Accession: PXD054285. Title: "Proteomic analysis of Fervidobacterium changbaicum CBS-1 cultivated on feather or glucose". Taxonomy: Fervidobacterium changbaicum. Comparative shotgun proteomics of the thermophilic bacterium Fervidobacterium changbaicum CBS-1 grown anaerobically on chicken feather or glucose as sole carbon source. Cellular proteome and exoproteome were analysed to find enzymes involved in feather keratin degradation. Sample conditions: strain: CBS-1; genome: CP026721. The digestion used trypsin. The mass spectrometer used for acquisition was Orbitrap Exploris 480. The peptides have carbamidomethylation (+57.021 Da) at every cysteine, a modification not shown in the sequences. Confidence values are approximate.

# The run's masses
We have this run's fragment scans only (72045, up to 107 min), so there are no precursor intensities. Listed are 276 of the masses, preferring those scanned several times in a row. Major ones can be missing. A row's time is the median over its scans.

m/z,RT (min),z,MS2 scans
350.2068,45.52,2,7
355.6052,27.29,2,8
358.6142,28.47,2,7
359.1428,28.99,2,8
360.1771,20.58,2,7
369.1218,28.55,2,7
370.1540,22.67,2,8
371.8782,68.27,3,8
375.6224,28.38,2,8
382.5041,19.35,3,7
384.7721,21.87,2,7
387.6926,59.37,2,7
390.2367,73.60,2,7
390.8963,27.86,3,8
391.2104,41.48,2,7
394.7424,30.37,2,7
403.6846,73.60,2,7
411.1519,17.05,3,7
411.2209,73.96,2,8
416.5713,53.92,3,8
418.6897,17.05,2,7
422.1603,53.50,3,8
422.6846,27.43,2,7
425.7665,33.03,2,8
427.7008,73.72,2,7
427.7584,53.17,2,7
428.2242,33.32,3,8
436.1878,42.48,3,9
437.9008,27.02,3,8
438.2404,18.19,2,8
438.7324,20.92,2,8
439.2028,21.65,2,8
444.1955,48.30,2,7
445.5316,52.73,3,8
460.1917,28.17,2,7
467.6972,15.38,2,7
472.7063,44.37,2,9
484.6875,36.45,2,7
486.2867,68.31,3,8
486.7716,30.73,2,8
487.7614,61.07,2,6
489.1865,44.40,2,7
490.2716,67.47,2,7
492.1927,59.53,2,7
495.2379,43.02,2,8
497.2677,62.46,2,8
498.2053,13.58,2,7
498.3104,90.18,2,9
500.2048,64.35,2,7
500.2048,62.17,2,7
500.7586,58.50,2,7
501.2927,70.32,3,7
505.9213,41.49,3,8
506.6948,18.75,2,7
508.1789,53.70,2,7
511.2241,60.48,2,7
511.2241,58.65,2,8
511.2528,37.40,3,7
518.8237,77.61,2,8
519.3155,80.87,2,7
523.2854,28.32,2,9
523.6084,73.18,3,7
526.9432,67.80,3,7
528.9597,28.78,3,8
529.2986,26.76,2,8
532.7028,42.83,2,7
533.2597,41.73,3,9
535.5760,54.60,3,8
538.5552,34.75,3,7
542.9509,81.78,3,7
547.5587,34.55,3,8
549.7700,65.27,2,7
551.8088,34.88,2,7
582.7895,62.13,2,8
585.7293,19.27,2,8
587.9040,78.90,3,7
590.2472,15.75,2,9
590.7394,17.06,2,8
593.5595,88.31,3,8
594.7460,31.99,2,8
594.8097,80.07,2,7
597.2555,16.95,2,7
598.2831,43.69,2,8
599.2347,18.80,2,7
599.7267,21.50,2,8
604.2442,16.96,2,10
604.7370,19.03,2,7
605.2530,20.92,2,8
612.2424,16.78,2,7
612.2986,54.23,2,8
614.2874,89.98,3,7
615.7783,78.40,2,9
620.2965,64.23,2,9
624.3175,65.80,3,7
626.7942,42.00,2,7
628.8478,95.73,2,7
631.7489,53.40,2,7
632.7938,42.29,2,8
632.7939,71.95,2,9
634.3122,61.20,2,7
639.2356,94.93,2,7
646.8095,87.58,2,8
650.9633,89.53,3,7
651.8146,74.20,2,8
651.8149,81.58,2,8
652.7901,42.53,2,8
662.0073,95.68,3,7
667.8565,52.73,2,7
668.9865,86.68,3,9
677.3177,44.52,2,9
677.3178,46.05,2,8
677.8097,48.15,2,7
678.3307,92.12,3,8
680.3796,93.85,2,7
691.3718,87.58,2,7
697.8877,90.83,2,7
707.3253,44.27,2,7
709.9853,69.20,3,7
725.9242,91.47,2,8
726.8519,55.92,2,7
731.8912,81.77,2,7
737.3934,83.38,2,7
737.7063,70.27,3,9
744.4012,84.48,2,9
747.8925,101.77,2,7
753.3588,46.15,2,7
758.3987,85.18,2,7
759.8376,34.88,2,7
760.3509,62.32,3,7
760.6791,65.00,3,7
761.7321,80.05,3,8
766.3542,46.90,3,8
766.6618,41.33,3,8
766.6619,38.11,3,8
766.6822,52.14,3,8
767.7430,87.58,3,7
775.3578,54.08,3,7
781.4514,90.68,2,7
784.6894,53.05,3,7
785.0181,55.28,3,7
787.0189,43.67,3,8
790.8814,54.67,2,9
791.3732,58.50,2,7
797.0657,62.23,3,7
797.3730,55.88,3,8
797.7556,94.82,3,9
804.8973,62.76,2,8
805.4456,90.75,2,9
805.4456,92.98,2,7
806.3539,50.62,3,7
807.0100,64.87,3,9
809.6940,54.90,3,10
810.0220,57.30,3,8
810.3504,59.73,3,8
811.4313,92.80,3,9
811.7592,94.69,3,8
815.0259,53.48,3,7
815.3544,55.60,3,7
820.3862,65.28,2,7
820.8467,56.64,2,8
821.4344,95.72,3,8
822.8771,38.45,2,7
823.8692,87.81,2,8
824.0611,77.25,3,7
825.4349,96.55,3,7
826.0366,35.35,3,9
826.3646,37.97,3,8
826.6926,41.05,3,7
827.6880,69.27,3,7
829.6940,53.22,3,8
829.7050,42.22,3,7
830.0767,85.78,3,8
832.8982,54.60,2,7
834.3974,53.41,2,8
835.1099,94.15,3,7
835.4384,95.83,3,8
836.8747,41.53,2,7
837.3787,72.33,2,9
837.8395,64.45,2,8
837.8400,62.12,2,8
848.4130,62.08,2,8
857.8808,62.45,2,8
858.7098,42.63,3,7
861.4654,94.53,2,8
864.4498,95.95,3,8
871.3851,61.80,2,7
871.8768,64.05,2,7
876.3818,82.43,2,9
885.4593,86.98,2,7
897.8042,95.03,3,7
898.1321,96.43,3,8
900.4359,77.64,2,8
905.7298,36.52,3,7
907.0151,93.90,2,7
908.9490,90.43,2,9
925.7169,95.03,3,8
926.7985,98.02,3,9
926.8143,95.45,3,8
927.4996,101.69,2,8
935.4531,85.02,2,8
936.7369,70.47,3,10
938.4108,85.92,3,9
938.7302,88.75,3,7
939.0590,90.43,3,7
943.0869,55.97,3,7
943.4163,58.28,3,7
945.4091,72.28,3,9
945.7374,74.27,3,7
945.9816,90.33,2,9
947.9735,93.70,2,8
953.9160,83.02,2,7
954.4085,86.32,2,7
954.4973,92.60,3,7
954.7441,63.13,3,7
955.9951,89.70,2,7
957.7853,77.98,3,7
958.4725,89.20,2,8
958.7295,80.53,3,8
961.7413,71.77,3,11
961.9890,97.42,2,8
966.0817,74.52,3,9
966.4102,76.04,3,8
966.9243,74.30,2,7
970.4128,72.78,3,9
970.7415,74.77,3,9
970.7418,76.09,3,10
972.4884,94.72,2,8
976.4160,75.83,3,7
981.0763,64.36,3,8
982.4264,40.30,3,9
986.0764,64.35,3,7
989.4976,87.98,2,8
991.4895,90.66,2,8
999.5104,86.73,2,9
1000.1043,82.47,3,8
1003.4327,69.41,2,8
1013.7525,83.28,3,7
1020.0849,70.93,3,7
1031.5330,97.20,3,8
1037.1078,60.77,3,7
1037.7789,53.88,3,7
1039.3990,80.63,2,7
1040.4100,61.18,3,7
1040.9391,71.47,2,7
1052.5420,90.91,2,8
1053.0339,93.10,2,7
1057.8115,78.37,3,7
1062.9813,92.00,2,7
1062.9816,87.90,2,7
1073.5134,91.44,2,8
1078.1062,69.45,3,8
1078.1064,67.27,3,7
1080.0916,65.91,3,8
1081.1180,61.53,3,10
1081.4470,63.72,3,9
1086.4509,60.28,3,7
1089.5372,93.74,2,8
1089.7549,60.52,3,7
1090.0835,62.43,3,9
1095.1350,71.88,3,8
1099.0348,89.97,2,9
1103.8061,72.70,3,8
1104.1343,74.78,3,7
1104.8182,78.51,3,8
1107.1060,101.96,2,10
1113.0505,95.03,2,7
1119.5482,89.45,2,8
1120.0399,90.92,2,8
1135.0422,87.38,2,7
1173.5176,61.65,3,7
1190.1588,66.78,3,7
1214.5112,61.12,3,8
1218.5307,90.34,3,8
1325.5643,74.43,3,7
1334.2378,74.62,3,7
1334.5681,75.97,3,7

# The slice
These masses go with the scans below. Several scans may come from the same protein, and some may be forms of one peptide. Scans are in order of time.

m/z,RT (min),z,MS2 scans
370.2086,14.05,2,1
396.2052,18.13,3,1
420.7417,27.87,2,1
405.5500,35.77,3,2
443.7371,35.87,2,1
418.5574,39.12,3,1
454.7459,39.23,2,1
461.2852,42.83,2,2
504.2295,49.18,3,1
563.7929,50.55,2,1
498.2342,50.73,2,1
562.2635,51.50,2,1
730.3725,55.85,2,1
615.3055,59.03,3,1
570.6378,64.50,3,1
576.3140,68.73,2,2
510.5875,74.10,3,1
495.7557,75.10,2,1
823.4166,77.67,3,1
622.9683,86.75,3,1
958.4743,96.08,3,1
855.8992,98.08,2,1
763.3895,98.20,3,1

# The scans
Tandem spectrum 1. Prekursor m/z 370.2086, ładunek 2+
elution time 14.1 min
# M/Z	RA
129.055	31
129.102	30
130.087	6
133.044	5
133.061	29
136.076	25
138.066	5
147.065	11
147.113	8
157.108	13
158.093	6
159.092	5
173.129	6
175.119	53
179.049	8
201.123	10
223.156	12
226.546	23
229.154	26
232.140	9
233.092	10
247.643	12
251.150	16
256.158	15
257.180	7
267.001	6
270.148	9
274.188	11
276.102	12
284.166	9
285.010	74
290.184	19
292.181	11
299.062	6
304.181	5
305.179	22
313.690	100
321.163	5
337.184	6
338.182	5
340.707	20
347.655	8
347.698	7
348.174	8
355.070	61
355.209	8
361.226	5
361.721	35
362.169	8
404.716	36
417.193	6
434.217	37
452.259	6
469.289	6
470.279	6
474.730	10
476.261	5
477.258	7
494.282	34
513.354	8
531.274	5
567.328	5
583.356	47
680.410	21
Top hit: none found

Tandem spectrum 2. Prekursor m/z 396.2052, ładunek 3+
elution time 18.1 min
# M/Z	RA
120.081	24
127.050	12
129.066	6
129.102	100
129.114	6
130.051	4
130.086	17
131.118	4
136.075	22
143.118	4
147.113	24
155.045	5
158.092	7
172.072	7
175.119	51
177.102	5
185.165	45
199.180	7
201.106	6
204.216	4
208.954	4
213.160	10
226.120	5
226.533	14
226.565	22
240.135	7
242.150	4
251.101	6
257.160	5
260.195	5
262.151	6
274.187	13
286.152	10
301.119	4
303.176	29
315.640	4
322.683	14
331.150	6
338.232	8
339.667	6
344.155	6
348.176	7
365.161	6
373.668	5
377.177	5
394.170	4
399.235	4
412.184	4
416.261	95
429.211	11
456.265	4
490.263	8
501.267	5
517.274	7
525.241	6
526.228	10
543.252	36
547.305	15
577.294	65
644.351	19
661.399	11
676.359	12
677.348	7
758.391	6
Top hit: GNEKNPMLQR - high
Source protein: Threonine--tRNA ligase (thrS, A0ABX5QPW1)
Fragment matches: 129.114 = R immonium; 155.045 = b2-NH3; 158.092 = y1-NH3; 172.072 = b2; 175.119 = y1; 286.152 = y2-NH3; 301.119 = b3; 303.176 = y2; 322.683 = y5^2; 377.177 = b7-H2O^2; 399.235 = y3-NH3; 412.184 = b4-NH3; 416.261 = y3; 429.211 = b4; 525.241 = b5-H2O; 526.228 = b5-NH3; 543.252 = b5; 547.305 = y4; 644.351 = y5; 758.391 = y6

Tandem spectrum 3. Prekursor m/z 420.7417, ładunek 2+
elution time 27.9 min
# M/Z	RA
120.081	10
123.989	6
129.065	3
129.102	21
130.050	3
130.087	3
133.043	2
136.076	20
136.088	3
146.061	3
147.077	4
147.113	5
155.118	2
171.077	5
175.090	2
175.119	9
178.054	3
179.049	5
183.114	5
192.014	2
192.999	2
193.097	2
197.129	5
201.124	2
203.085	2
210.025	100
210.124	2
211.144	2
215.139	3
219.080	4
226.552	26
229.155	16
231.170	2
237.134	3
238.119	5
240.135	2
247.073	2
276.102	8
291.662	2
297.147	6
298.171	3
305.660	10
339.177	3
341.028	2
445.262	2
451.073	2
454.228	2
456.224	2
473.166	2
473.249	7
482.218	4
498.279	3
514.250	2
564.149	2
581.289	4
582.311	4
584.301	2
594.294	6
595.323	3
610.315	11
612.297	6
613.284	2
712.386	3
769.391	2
Top hit: no reliable match

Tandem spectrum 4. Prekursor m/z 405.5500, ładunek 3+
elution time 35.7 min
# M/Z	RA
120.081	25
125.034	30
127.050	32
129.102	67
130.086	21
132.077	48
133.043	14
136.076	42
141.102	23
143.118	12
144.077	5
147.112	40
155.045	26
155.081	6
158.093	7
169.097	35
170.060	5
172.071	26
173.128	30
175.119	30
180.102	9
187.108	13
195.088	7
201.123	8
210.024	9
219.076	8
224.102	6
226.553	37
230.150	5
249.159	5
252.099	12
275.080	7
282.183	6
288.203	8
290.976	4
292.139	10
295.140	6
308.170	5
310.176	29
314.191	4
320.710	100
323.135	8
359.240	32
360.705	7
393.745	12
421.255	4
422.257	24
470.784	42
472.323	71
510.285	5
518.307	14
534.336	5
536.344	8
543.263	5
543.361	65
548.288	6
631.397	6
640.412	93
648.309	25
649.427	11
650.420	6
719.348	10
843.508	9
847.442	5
Top hit: NCPGHILIYK - high
Source protein: Threonine--tRNA ligase (thrS, A0ABX5QPW1)
Fragment matches: 129.102 = y1-H2O; 130.086 = y1-NH3; 133.043 = C(cam) immonium; 136.076 = Y immonium; 147.112 = y1; 275.080 = b2; 310.176 = y2; 314.191 = y8^3; 393.745 = y6^2; 422.257 = y7^2; 470.784 = y8^2; 536.344 = y4; 649.427 = y5; 843.508 = y7

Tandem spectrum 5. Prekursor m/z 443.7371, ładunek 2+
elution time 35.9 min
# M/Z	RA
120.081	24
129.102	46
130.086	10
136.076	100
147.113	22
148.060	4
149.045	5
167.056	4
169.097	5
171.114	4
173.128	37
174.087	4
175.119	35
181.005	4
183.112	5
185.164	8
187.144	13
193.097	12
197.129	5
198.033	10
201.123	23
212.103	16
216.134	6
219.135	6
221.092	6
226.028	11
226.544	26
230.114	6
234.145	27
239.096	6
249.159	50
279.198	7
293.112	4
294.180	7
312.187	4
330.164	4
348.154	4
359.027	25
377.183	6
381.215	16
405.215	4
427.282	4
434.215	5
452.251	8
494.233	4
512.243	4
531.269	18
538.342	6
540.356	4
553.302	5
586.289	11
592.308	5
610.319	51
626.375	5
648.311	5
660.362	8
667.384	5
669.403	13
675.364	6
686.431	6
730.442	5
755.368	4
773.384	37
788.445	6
Top hit: IYGTAFSK - high
Source protein: Threonine--tRNA ligase (thrS, A0ABX5QPW1)
Fragment matches: 120.081 = F immonium; 129.102 = y1-H2O; 130.086 = y1-NH3; 136.076 = Y immonium; 147.113 = y1; 193.097 = internal YG-CO; 212.103 = internal GTA-H2O; 216.134 = y2-H2O; 221.092 = internal YG; 230.114 = internal GTA; 234.145 = y2; 249.159 = a2; 377.183 = internal GTAF; 381.215 = y3; 452.251 = y4; 553.302 = y5; 592.308 = y6-H2O; 610.319 = y6; 755.368 = y7-H2O; 773.384 = y7

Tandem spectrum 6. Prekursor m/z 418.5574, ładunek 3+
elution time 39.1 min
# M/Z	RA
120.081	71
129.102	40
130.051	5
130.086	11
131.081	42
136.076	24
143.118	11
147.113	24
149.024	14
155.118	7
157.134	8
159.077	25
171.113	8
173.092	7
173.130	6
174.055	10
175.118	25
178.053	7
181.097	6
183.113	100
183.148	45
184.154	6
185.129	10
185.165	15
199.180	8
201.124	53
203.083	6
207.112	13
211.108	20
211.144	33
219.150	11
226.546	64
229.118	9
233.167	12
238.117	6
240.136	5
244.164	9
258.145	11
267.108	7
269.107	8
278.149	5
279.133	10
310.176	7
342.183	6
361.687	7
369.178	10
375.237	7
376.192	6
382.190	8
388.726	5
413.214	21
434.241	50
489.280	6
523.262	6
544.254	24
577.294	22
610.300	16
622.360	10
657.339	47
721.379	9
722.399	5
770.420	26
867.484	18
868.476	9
Top hit: EVGTPLIMHEK - high
Source protein: Threonine--tRNA ligase (thrS, A0ABX5QPW1)
Fragment matches: 129.102 = y1-H2O; 130.086 = y1-NH3; 147.113 = y1; 201.124 = a2; 207.112 = y3^2; 211.108 = b2-H2O; 229.118 = b2; 258.145 = a3; 369.178 = b4-H2O; 382.190 = internal IMH; 413.214 = y3; 434.241 = y7^2; 544.254 = y4; 657.339 = y5; 770.420 = y6; 867.484 = y7

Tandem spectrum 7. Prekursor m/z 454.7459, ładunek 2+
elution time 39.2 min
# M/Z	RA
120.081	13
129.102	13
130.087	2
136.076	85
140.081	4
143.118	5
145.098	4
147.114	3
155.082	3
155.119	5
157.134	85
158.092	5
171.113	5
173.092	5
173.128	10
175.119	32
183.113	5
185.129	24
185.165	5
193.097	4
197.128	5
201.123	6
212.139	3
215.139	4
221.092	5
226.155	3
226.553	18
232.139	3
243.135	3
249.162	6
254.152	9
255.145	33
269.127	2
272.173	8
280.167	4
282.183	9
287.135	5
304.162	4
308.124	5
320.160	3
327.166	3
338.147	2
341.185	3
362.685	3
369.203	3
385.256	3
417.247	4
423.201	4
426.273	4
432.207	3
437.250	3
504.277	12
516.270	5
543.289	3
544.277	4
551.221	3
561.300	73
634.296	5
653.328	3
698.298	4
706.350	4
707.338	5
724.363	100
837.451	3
Top hit: ALYGSLER - low; else ALYGSIER - low
The sequence fits with Ile and with Leu.
Source protein: Threonine--tRNA ligase (thrS, A0ABX5QPW1)
Fragment matches, taking the likeliest candidate: 136.076 = Y immonium; 157.134 = a2; 158.092 = y1-NH3; 173.128 = internal SL-CO; 175.119 = y1; 183.113 = internal SL-H2O; 185.129 = b2; 193.097 = internal YG-CO; 201.123 = internal SL; 215.139 = internal LE-CO; 221.092 = internal YG; 243.135 = internal LE; 287.135 = y2-NH3; 304.162 = y2; 308.124 = internal YGS; 362.685 = y6^2; 417.247 = y3; 504.277 = y4; 543.289 = y5-H2O; 544.277 = y5-NH3; 561.300 = y5; 706.350 = y6-H2O; 707.338 = y6-NH3; 724.363 = y6; 837.451 = y7

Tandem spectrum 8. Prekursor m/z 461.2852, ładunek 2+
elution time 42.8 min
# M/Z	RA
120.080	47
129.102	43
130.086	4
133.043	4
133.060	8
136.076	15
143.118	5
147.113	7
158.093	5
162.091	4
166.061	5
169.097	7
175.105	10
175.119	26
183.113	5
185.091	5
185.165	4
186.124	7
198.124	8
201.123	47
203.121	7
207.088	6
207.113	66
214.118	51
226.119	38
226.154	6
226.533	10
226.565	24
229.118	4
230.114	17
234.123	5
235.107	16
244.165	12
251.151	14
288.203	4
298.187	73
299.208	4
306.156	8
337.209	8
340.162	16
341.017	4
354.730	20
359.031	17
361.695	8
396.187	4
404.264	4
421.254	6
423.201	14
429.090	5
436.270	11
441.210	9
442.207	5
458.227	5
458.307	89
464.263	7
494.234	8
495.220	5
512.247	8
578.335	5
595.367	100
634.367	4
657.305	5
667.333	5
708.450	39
Top hit: GGVLHGLLR - high
Source protein: Threonine--tRNA ligase (thrS, A0ABX5QPW1)
Fragment matches: 158.093 = y1-NH3; 175.119 = y1; 186.124 = a3; 214.118 = b3; 251.151 = internal LH; 288.203 = y2; 298.187 = y5^2; 354.730 = y6^2; 404.264 = y7^2; 421.254 = internal LHGL; 436.270 = a5; 458.307 = y4; 464.263 = b5; 578.335 = y5-NH3; 595.367 = y5; 634.367 = b7; 708.450 = y6

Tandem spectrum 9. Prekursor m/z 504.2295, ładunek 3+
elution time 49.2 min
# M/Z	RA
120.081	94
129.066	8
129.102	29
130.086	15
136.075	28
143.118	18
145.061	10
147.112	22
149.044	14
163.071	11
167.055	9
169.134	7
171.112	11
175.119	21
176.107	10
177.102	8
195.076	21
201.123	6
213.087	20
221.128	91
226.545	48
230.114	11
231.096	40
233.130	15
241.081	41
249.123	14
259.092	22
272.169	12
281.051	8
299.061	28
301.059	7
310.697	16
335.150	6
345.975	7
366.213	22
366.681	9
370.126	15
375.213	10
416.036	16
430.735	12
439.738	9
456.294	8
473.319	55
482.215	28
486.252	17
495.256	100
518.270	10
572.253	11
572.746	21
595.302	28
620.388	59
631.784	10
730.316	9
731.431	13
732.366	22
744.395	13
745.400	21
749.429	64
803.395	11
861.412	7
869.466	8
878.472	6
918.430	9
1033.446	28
Top hit: TFTQDDAHIFCR - high
Source protein: Threonine--tRNA ligase (thrS, A0ABX5QPW1)
Fragment matches: 120.081 = F immonium; 175.119 = y1; 221.128 = a2; 249.123 = b2; 335.150 = y2; 366.681 = y5^2; 482.215 = y3; 572.253 = y9-H2O^2; 572.746 = y9-NH3^2; 595.302 = y4; 631.784 = y10^2; 732.366 = y5; 803.395 = y6; 918.430 = y7; 1033.446 = y8

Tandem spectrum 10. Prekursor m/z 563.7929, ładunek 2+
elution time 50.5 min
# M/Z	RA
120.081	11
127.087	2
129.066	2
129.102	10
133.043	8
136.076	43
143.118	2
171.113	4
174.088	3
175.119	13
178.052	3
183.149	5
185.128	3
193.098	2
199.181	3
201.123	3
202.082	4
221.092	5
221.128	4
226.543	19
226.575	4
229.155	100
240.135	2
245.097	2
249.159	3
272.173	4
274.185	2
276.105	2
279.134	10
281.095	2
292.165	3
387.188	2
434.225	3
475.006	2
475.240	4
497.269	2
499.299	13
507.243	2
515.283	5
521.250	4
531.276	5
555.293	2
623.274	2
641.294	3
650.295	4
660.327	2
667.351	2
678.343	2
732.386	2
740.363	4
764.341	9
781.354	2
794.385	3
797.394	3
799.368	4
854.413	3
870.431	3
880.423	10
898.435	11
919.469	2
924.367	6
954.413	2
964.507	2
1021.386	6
Top hit: YGYKEVGTPL - high
Source protein: Threonine--tRNA ligase (thrS, A0ABX5QPW1)
Fragment matches: 136.076 = Y immonium; 193.098 = a2; 221.092 = b2; 229.155 = y2; 292.165 = internal YK; 387.188 = internal EVGT; 641.294 = b5; 740.363 = b6; 870.431 = a8; 880.423 = b8-H2O; 898.435 = b8

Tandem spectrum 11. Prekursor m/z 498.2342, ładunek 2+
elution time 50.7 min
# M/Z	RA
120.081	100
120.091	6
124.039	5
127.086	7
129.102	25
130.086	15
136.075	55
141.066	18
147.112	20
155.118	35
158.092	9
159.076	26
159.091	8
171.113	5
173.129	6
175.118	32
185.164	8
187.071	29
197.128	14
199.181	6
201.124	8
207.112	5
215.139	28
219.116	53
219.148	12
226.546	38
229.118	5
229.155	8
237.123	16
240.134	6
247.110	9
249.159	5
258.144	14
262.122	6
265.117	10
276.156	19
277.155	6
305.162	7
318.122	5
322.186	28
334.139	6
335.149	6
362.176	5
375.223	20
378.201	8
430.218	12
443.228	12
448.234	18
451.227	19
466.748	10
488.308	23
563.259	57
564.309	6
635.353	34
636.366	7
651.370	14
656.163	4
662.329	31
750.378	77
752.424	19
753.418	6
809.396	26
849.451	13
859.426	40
Top hit: GEFVDLCR - high
Source protein: Threonine--tRNA ligase (thrS, A0ABX5QPW1)
Fragment matches: 120.081 = F immonium; 158.092 = y1-NH3; 159.076 = a2; 175.118 = y1; 187.071 = b2; 318.122 = y2-NH3; 334.139 = b3; 335.149 = y2; 448.234 = y3; 563.259 = y4; 662.329 = y5; 809.396 = y6

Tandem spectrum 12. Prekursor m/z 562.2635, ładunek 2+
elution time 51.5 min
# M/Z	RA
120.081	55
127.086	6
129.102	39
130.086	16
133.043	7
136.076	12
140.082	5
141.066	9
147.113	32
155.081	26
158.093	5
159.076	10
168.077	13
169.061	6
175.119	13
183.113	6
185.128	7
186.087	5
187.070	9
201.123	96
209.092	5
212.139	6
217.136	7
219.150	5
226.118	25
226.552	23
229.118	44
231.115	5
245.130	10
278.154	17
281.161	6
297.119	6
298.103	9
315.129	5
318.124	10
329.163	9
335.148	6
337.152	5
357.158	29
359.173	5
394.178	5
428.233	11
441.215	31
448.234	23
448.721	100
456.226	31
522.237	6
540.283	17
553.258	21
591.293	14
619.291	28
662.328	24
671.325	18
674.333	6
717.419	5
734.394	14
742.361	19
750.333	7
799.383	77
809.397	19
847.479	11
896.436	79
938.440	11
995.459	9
Compared with scan 11, the neutral mass is about 128.06 Da heavier. Shared peaks include that scan's y1, y2, y3, y5 and y6. Shifted by that mass: that scan's b2 to 315.129 (b3 here).
Top hit: QGEFVDLCR - high
Source protein: Threonine--tRNA ligase (thrS, A0ABX5QPW1)
Fragment matches: 120.081 = F immonium; 133.043 = C(cam) immonium; 158.093 = a2; 168.077 = b2-H2O; 169.061 = b2-NH3; 175.119 = y1; 186.087 = b2; 297.119 = b3-H2O; 298.103 = b3-NH3; 315.129 = b3; 318.124 = y2-NH3; 335.148 = y2; 448.234 = y3; 553.258 = precursor-H2O^2; 662.328 = y5; 809.397 = y6; 938.440 = y7; 995.459 = y8
Another precursor seems to contribute: VEPGAMVYMK/2 at m/z 562.78, with 147.113 = y1; 229.118 = b2; 278.154 = y2; 441.215 = y3; 540.283 = y4; 671.325 = y5; 742.361 = y6; 799.383 = y7; 896.436 = y8

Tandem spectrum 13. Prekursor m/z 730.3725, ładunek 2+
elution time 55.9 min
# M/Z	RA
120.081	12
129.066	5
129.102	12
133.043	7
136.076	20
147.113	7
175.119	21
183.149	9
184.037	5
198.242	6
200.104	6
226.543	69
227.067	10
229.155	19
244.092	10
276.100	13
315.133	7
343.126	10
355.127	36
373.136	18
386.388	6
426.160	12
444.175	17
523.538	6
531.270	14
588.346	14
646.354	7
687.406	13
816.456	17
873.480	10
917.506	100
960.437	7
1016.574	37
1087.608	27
Top hit: EDQAVTEVTNVVR - high
Source protein: Threonine--tRNA ligase (thrS, A0ABX5QPW1)
Fragment matches: 175.119 = y1; 200.104 = internal QA; 227.067 = b2-H2O; 244.092 = internal DQ; 355.127 = b3-H2O; 373.136 = b3; 426.160 = b4-H2O; 444.175 = b4; 588.346 = y5; 816.456 = y7; 917.506 = y8; 1016.574 = y9; 1087.608 = y10

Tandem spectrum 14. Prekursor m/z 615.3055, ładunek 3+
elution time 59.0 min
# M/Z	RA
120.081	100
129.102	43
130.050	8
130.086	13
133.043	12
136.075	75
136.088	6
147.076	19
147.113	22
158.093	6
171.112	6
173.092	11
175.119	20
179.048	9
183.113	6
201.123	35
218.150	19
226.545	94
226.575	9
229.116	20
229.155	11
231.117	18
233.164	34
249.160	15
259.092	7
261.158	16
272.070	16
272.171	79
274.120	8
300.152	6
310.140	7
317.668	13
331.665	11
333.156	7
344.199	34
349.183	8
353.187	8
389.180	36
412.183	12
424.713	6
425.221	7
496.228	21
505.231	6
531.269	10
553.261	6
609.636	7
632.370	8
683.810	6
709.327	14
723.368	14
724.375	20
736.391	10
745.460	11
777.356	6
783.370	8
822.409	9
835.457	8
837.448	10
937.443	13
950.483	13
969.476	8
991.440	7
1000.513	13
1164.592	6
Top hit: EGKDIHDVDVEEFIAK - fairly high
Source protein: Threonine--tRNA ligase (thrS, A0ABX5QPW1)
Fragment matches: 120.081 = F immonium; 129.102 = y1-H2O; 130.086 = y1-NH3; 147.113 = y1; 201.123 = y2-NH3; 218.150 = y2; 331.665 = b6-H2O^2; 389.180 = b7-H2O^2; 412.183 = b4-H2O; 496.228 = b9-H2O^2; 505.231 = b9^2; 609.636 = precursor-NH3^3; 683.810 = b12^2; 736.391 = y6; 777.356 = b7-H2O; 835.457 = y7; 950.483 = y8; 991.440 = b9-H2O; 1164.592 = y10

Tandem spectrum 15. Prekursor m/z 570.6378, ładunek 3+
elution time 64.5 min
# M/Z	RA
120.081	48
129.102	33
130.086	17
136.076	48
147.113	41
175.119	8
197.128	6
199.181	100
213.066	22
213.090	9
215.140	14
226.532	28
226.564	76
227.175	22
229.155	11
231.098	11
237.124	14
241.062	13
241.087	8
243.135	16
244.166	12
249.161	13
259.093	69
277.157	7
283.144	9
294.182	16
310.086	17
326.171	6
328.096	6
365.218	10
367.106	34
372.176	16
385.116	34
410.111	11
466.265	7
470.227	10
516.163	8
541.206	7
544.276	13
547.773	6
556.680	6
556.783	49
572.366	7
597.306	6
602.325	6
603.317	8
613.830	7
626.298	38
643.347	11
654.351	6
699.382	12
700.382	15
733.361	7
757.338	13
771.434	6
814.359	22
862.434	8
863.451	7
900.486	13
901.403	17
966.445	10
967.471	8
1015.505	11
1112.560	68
Top hit: LIEEIPDEKVSFYK - high
Source protein: Threonine--tRNA ligase (thrS, A0ABX5QPW1)
Fragment matches: 120.081 = F immonium; 129.102 = y1-H2O; 130.086 = y1-NH3; 136.076 = Y immonium; 147.113 = y1; 199.181 = a2; 227.175 = b2; 326.171 = internal IPD; 372.176 = internal IEE; 470.227 = internal PDEK; 544.276 = y4; 547.773 = y9-H2O^2; 556.783 = y9^2; 643.347 = y5; 733.361 = y12-H2O^2; 771.434 = y6; 900.486 = y7; 1015.505 = y8; 1112.560 = y9

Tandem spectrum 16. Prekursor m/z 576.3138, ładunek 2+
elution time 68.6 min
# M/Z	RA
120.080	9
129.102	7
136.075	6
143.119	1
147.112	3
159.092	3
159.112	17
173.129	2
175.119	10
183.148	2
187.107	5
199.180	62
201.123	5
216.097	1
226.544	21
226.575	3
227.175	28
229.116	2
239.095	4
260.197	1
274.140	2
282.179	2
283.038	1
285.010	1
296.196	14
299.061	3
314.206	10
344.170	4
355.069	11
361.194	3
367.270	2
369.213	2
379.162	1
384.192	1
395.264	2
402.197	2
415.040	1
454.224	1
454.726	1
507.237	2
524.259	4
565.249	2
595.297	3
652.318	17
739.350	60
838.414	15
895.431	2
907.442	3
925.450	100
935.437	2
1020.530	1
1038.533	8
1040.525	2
Top hit: LLSVSGAYWR - high
Source protein: Threonine--tRNA ligase (thrS, A0ABX5QPW1)
Fragment matches: 136.075 = Y immonium; 159.092 = W immonium; 159.112 = internal SV-CO; 173.129 = internal LS-CO; 175.119 = y1; 187.107 = internal SV; 199.180 = a2; 201.123 = internal LS; 216.097 = internal SGA; 227.175 = b2; 274.140 = internal SVS; 296.196 = b3-H2O; 314.206 = b3; 344.170 = y2-NH3; 361.194 = y2; 379.162 = internal SGAY; 395.264 = b4-H2O; 454.224 = y8-H2O^2; 507.237 = y3-NH3; 524.259 = y3; 595.297 = y4; 652.318 = y5; 739.350 = y6; 838.414 = y7; 907.442 = y8-H2O; 925.450 = y8; 1020.530 = y9-H2O; 1038.533 = y9

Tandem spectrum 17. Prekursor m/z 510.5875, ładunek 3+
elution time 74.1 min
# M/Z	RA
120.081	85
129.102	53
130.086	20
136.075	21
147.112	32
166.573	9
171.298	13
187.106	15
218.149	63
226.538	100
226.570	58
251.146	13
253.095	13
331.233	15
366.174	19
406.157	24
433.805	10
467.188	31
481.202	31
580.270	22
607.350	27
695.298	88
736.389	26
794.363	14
Compared with scan 14, this peptide measures about 314.15 Da lighter. Shared peaks include scan 14's y1, y2 and y6.
Top hit: DIHDVDVEEFIAK - high
Source protein: Threonine--tRNA ligase (thrS, A0ABX5QPW1)
Fragment matches: 120.081 = F immonium; 129.102 = y1-H2O; 130.086 = y1-NH3; 147.112 = y1; 218.149 = y2; 331.233 = y3; 366.174 = b3; 406.157 = internal EEF; 467.188 = internal HDVD; 481.202 = b4; 580.270 = b5; 695.298 = b6; 736.389 = y6; 794.363 = b7

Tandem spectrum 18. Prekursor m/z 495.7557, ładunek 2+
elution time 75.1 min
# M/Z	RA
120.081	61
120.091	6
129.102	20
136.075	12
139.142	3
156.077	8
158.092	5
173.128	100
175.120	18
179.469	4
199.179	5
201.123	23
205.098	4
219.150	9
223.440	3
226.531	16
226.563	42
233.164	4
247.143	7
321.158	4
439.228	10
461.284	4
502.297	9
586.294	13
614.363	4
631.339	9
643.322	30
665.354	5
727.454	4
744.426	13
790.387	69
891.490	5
Top hit: SIFGFTYR - high
Source protein: Threonine--tRNA ligase (thrS, A0ABX5QPW1)
Fragment matches: 120.081 = F immonium; 136.075 = Y immonium; 158.092 = y1-NH3; 173.128 = a2; 175.120 = y1; 201.123 = b2; 205.098 = internal FG; 321.158 = y2-NH3; 439.228 = y3; 586.294 = y4; 643.322 = y5; 790.387 = y6

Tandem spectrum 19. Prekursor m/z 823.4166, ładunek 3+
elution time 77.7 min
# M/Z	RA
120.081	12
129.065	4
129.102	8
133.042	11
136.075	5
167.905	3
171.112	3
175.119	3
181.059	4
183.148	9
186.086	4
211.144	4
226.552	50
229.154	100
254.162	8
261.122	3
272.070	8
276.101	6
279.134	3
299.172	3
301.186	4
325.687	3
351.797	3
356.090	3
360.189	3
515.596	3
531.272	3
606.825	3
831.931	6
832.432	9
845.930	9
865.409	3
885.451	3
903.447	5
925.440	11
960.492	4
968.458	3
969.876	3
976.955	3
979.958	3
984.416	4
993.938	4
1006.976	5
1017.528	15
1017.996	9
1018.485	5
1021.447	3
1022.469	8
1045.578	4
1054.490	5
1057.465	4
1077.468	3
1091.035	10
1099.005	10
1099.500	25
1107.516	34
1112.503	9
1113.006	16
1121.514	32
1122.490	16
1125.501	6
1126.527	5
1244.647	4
Top hit: NALEETKVPYVVAEGEGAFYGPK - fairly high
Source protein: Threonine--tRNA ligase (thrS, A0ABX5QPW1)
Fragment matches: 120.081 = F immonium; 129.102 = y1-H2O; 136.075 = Y immonium; 186.086 = b2; 299.172 = b3; 301.186 = y3; 885.451 = b8; 925.440 = y9; 1054.490 = y10; 1107.516 = y11-H2O; 1125.501 = y11; 1244.647 = b11

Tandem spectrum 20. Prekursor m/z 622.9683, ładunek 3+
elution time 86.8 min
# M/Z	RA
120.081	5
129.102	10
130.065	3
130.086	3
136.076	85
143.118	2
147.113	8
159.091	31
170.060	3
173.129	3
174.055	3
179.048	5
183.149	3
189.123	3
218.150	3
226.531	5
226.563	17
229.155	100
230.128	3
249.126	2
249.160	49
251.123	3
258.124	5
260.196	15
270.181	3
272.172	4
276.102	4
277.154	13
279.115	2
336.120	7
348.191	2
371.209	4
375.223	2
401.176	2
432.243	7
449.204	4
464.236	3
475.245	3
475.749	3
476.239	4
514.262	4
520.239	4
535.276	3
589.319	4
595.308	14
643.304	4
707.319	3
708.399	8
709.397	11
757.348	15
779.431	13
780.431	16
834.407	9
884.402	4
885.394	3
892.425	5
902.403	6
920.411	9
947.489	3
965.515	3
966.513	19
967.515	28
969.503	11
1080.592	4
Top hit: REDLENYLNMLEEAK - high
Source protein: Threonine--tRNA ligase (thrS, A0ABX5QPW1)
Fragment matches: 129.102 = y1-H2O; 130.086 = y1-NH3; 136.076 = Y immonium; 147.113 = y1; 218.150 = y2; 401.176 = b3; 476.239 = y4; 514.262 = b4; 520.239 = internal LENY; 589.319 = y5; 643.304 = b5; 757.348 = b6; 834.407 = y7; 902.403 = b7-H2O; 920.411 = b7; 947.489 = y8

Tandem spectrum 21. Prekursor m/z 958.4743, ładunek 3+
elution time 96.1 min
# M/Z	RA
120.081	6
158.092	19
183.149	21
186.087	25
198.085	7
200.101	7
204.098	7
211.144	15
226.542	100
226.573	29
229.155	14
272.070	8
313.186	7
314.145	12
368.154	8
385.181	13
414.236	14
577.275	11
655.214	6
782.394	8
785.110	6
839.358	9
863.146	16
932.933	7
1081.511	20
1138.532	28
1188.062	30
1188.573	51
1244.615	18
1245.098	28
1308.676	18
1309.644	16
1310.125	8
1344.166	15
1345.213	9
Top hit: NAAGAIVNGQLWDLERPIDFDCELR at M+1 - fairly high
Source protein: Threonine--tRNA ligase (thrS, A0ABX5QPW1)
Fragment matches: 120.081 = F immonium; 158.092 = a2; 186.087 = b2; 200.101 = internal AAG; 313.186 = internal AGAI; 314.145 = b4; 368.154 = b5-NH3; 385.181 = b5; 577.275 = y4; 839.358 = y6; 1081.511 = y17^2; 1138.532 = y18^2; 1188.062 = y19^2; 1188.573 = y19^2 isotope; 1244.615 = y20^2; 1344.166 = y23^2

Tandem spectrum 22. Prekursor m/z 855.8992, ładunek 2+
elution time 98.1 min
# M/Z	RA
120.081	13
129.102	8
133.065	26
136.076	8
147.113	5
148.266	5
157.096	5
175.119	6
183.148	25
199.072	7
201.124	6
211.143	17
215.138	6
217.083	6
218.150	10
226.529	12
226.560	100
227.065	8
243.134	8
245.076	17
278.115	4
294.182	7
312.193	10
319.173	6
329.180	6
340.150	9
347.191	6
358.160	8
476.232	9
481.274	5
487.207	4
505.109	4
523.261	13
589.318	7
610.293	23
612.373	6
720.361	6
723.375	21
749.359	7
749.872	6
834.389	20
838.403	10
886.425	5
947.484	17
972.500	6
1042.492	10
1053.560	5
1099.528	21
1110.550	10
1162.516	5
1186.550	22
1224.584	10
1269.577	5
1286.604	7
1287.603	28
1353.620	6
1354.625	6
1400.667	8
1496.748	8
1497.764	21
Against scan 20, the neutral mass is about 156.10 Da lighter. The peaks in common include that scan's y1, y2, y4, y5, y7 and y8. Shifted by that mass: scan 20's b3 to 245.076 (b2 here), b4 to 358.160 (b3 here), b5 to 487.207 (b4 here).
Top hit: EDLENYLNMLEEAK - high
Source protein: Threonine--tRNA ligase (thrS, A0ABX5QPW1)
Fragment matches: 129.102 = y1-H2O; 136.076 = Y immonium; 147.113 = y1; 201.124 = y2-NH3; 217.083 = a2; 218.150 = y2; 227.065 = b2-H2O; 245.076 = b2; 329.180 = y3-H2O; 340.150 = b3-H2O; 347.191 = y3; 358.160 = b3; 476.232 = y4; 487.207 = b4; 589.318 = y5; 720.361 = y6; 834.389 = y7; 947.484 = y8; 1110.550 = y9; 1224.584 = y10; 1353.620 = y11; 1354.625 = y11 isotope

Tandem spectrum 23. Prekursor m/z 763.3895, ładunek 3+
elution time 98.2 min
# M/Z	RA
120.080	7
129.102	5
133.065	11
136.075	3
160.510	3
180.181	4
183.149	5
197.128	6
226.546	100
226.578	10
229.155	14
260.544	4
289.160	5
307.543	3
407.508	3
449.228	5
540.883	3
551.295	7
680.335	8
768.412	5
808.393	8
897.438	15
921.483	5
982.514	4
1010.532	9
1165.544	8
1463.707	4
Top hit: LSRPDAQEILDELQEYVNR - high
Fragment matches: 136.075 = Y immonium; 289.160 = y2; 449.228 = b8^2; 551.295 = y4; 680.335 = y5; 768.412 = b7; 808.393 = y6; 897.438 = b8; 921.483 = y7; 1010.532 = b9; 1165.544 = y9

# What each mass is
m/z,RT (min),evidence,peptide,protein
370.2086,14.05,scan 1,no label,-
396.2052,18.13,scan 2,GNEKNPMLQR,thrS
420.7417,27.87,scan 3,no label,-
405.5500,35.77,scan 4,NCPGHILIYK,thrS
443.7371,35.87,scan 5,IYGTAFSK,thrS
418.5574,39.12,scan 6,EVGTPLIMHEK,thrS
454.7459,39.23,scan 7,ALYGSLER (I or L uncertain),thrS
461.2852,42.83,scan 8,GGVLHGLLR,thrS
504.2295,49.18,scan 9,TFTQDDAHIFCR,thrS
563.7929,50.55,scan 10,YGYKEVGTPL,thrS
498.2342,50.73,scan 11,GEFVDLCR,thrS
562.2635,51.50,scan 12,QGEFVDLCR,thrS
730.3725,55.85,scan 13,EDQAVTEVTNVVR,thrS
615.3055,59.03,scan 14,EGKDIHDVDVEEFIAK,thrS
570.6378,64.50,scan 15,LIEEIPDEKVSFYK,thrS
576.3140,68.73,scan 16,LLSVSGAYWR,thrS
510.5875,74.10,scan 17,DIHDVDVEEFIAK,thrS
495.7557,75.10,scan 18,SIFGFTYR,thrS
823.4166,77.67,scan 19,NALEETKVPYVVAEGEGAFYGPK,thrS
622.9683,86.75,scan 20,REDLENYLNMLEEAK,thrS
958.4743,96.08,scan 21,NAAGAIVNGQLWDLERPIDFDCELR at M+1,thrS
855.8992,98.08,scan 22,EDLENYLNMLEEAK,thrS
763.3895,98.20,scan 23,LSRPDAQEILDELQEYVNR,-

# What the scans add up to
- Scans 2, 4, 5, 6, 7, 8, 9, 10, 11, 12, 13, 14, 15, 16, 17, 18, 19, 20, 21 and 22: 20 peptides of Threonine--tRNA ligase (thrS, A0ABX5QPW1). These scans cover residues 35-59, 163-185, 200-242, 291-305, 336-345, 370-378, 381-405, 412-419, 445-467, 515-522 and 614-629 of its 643 residues.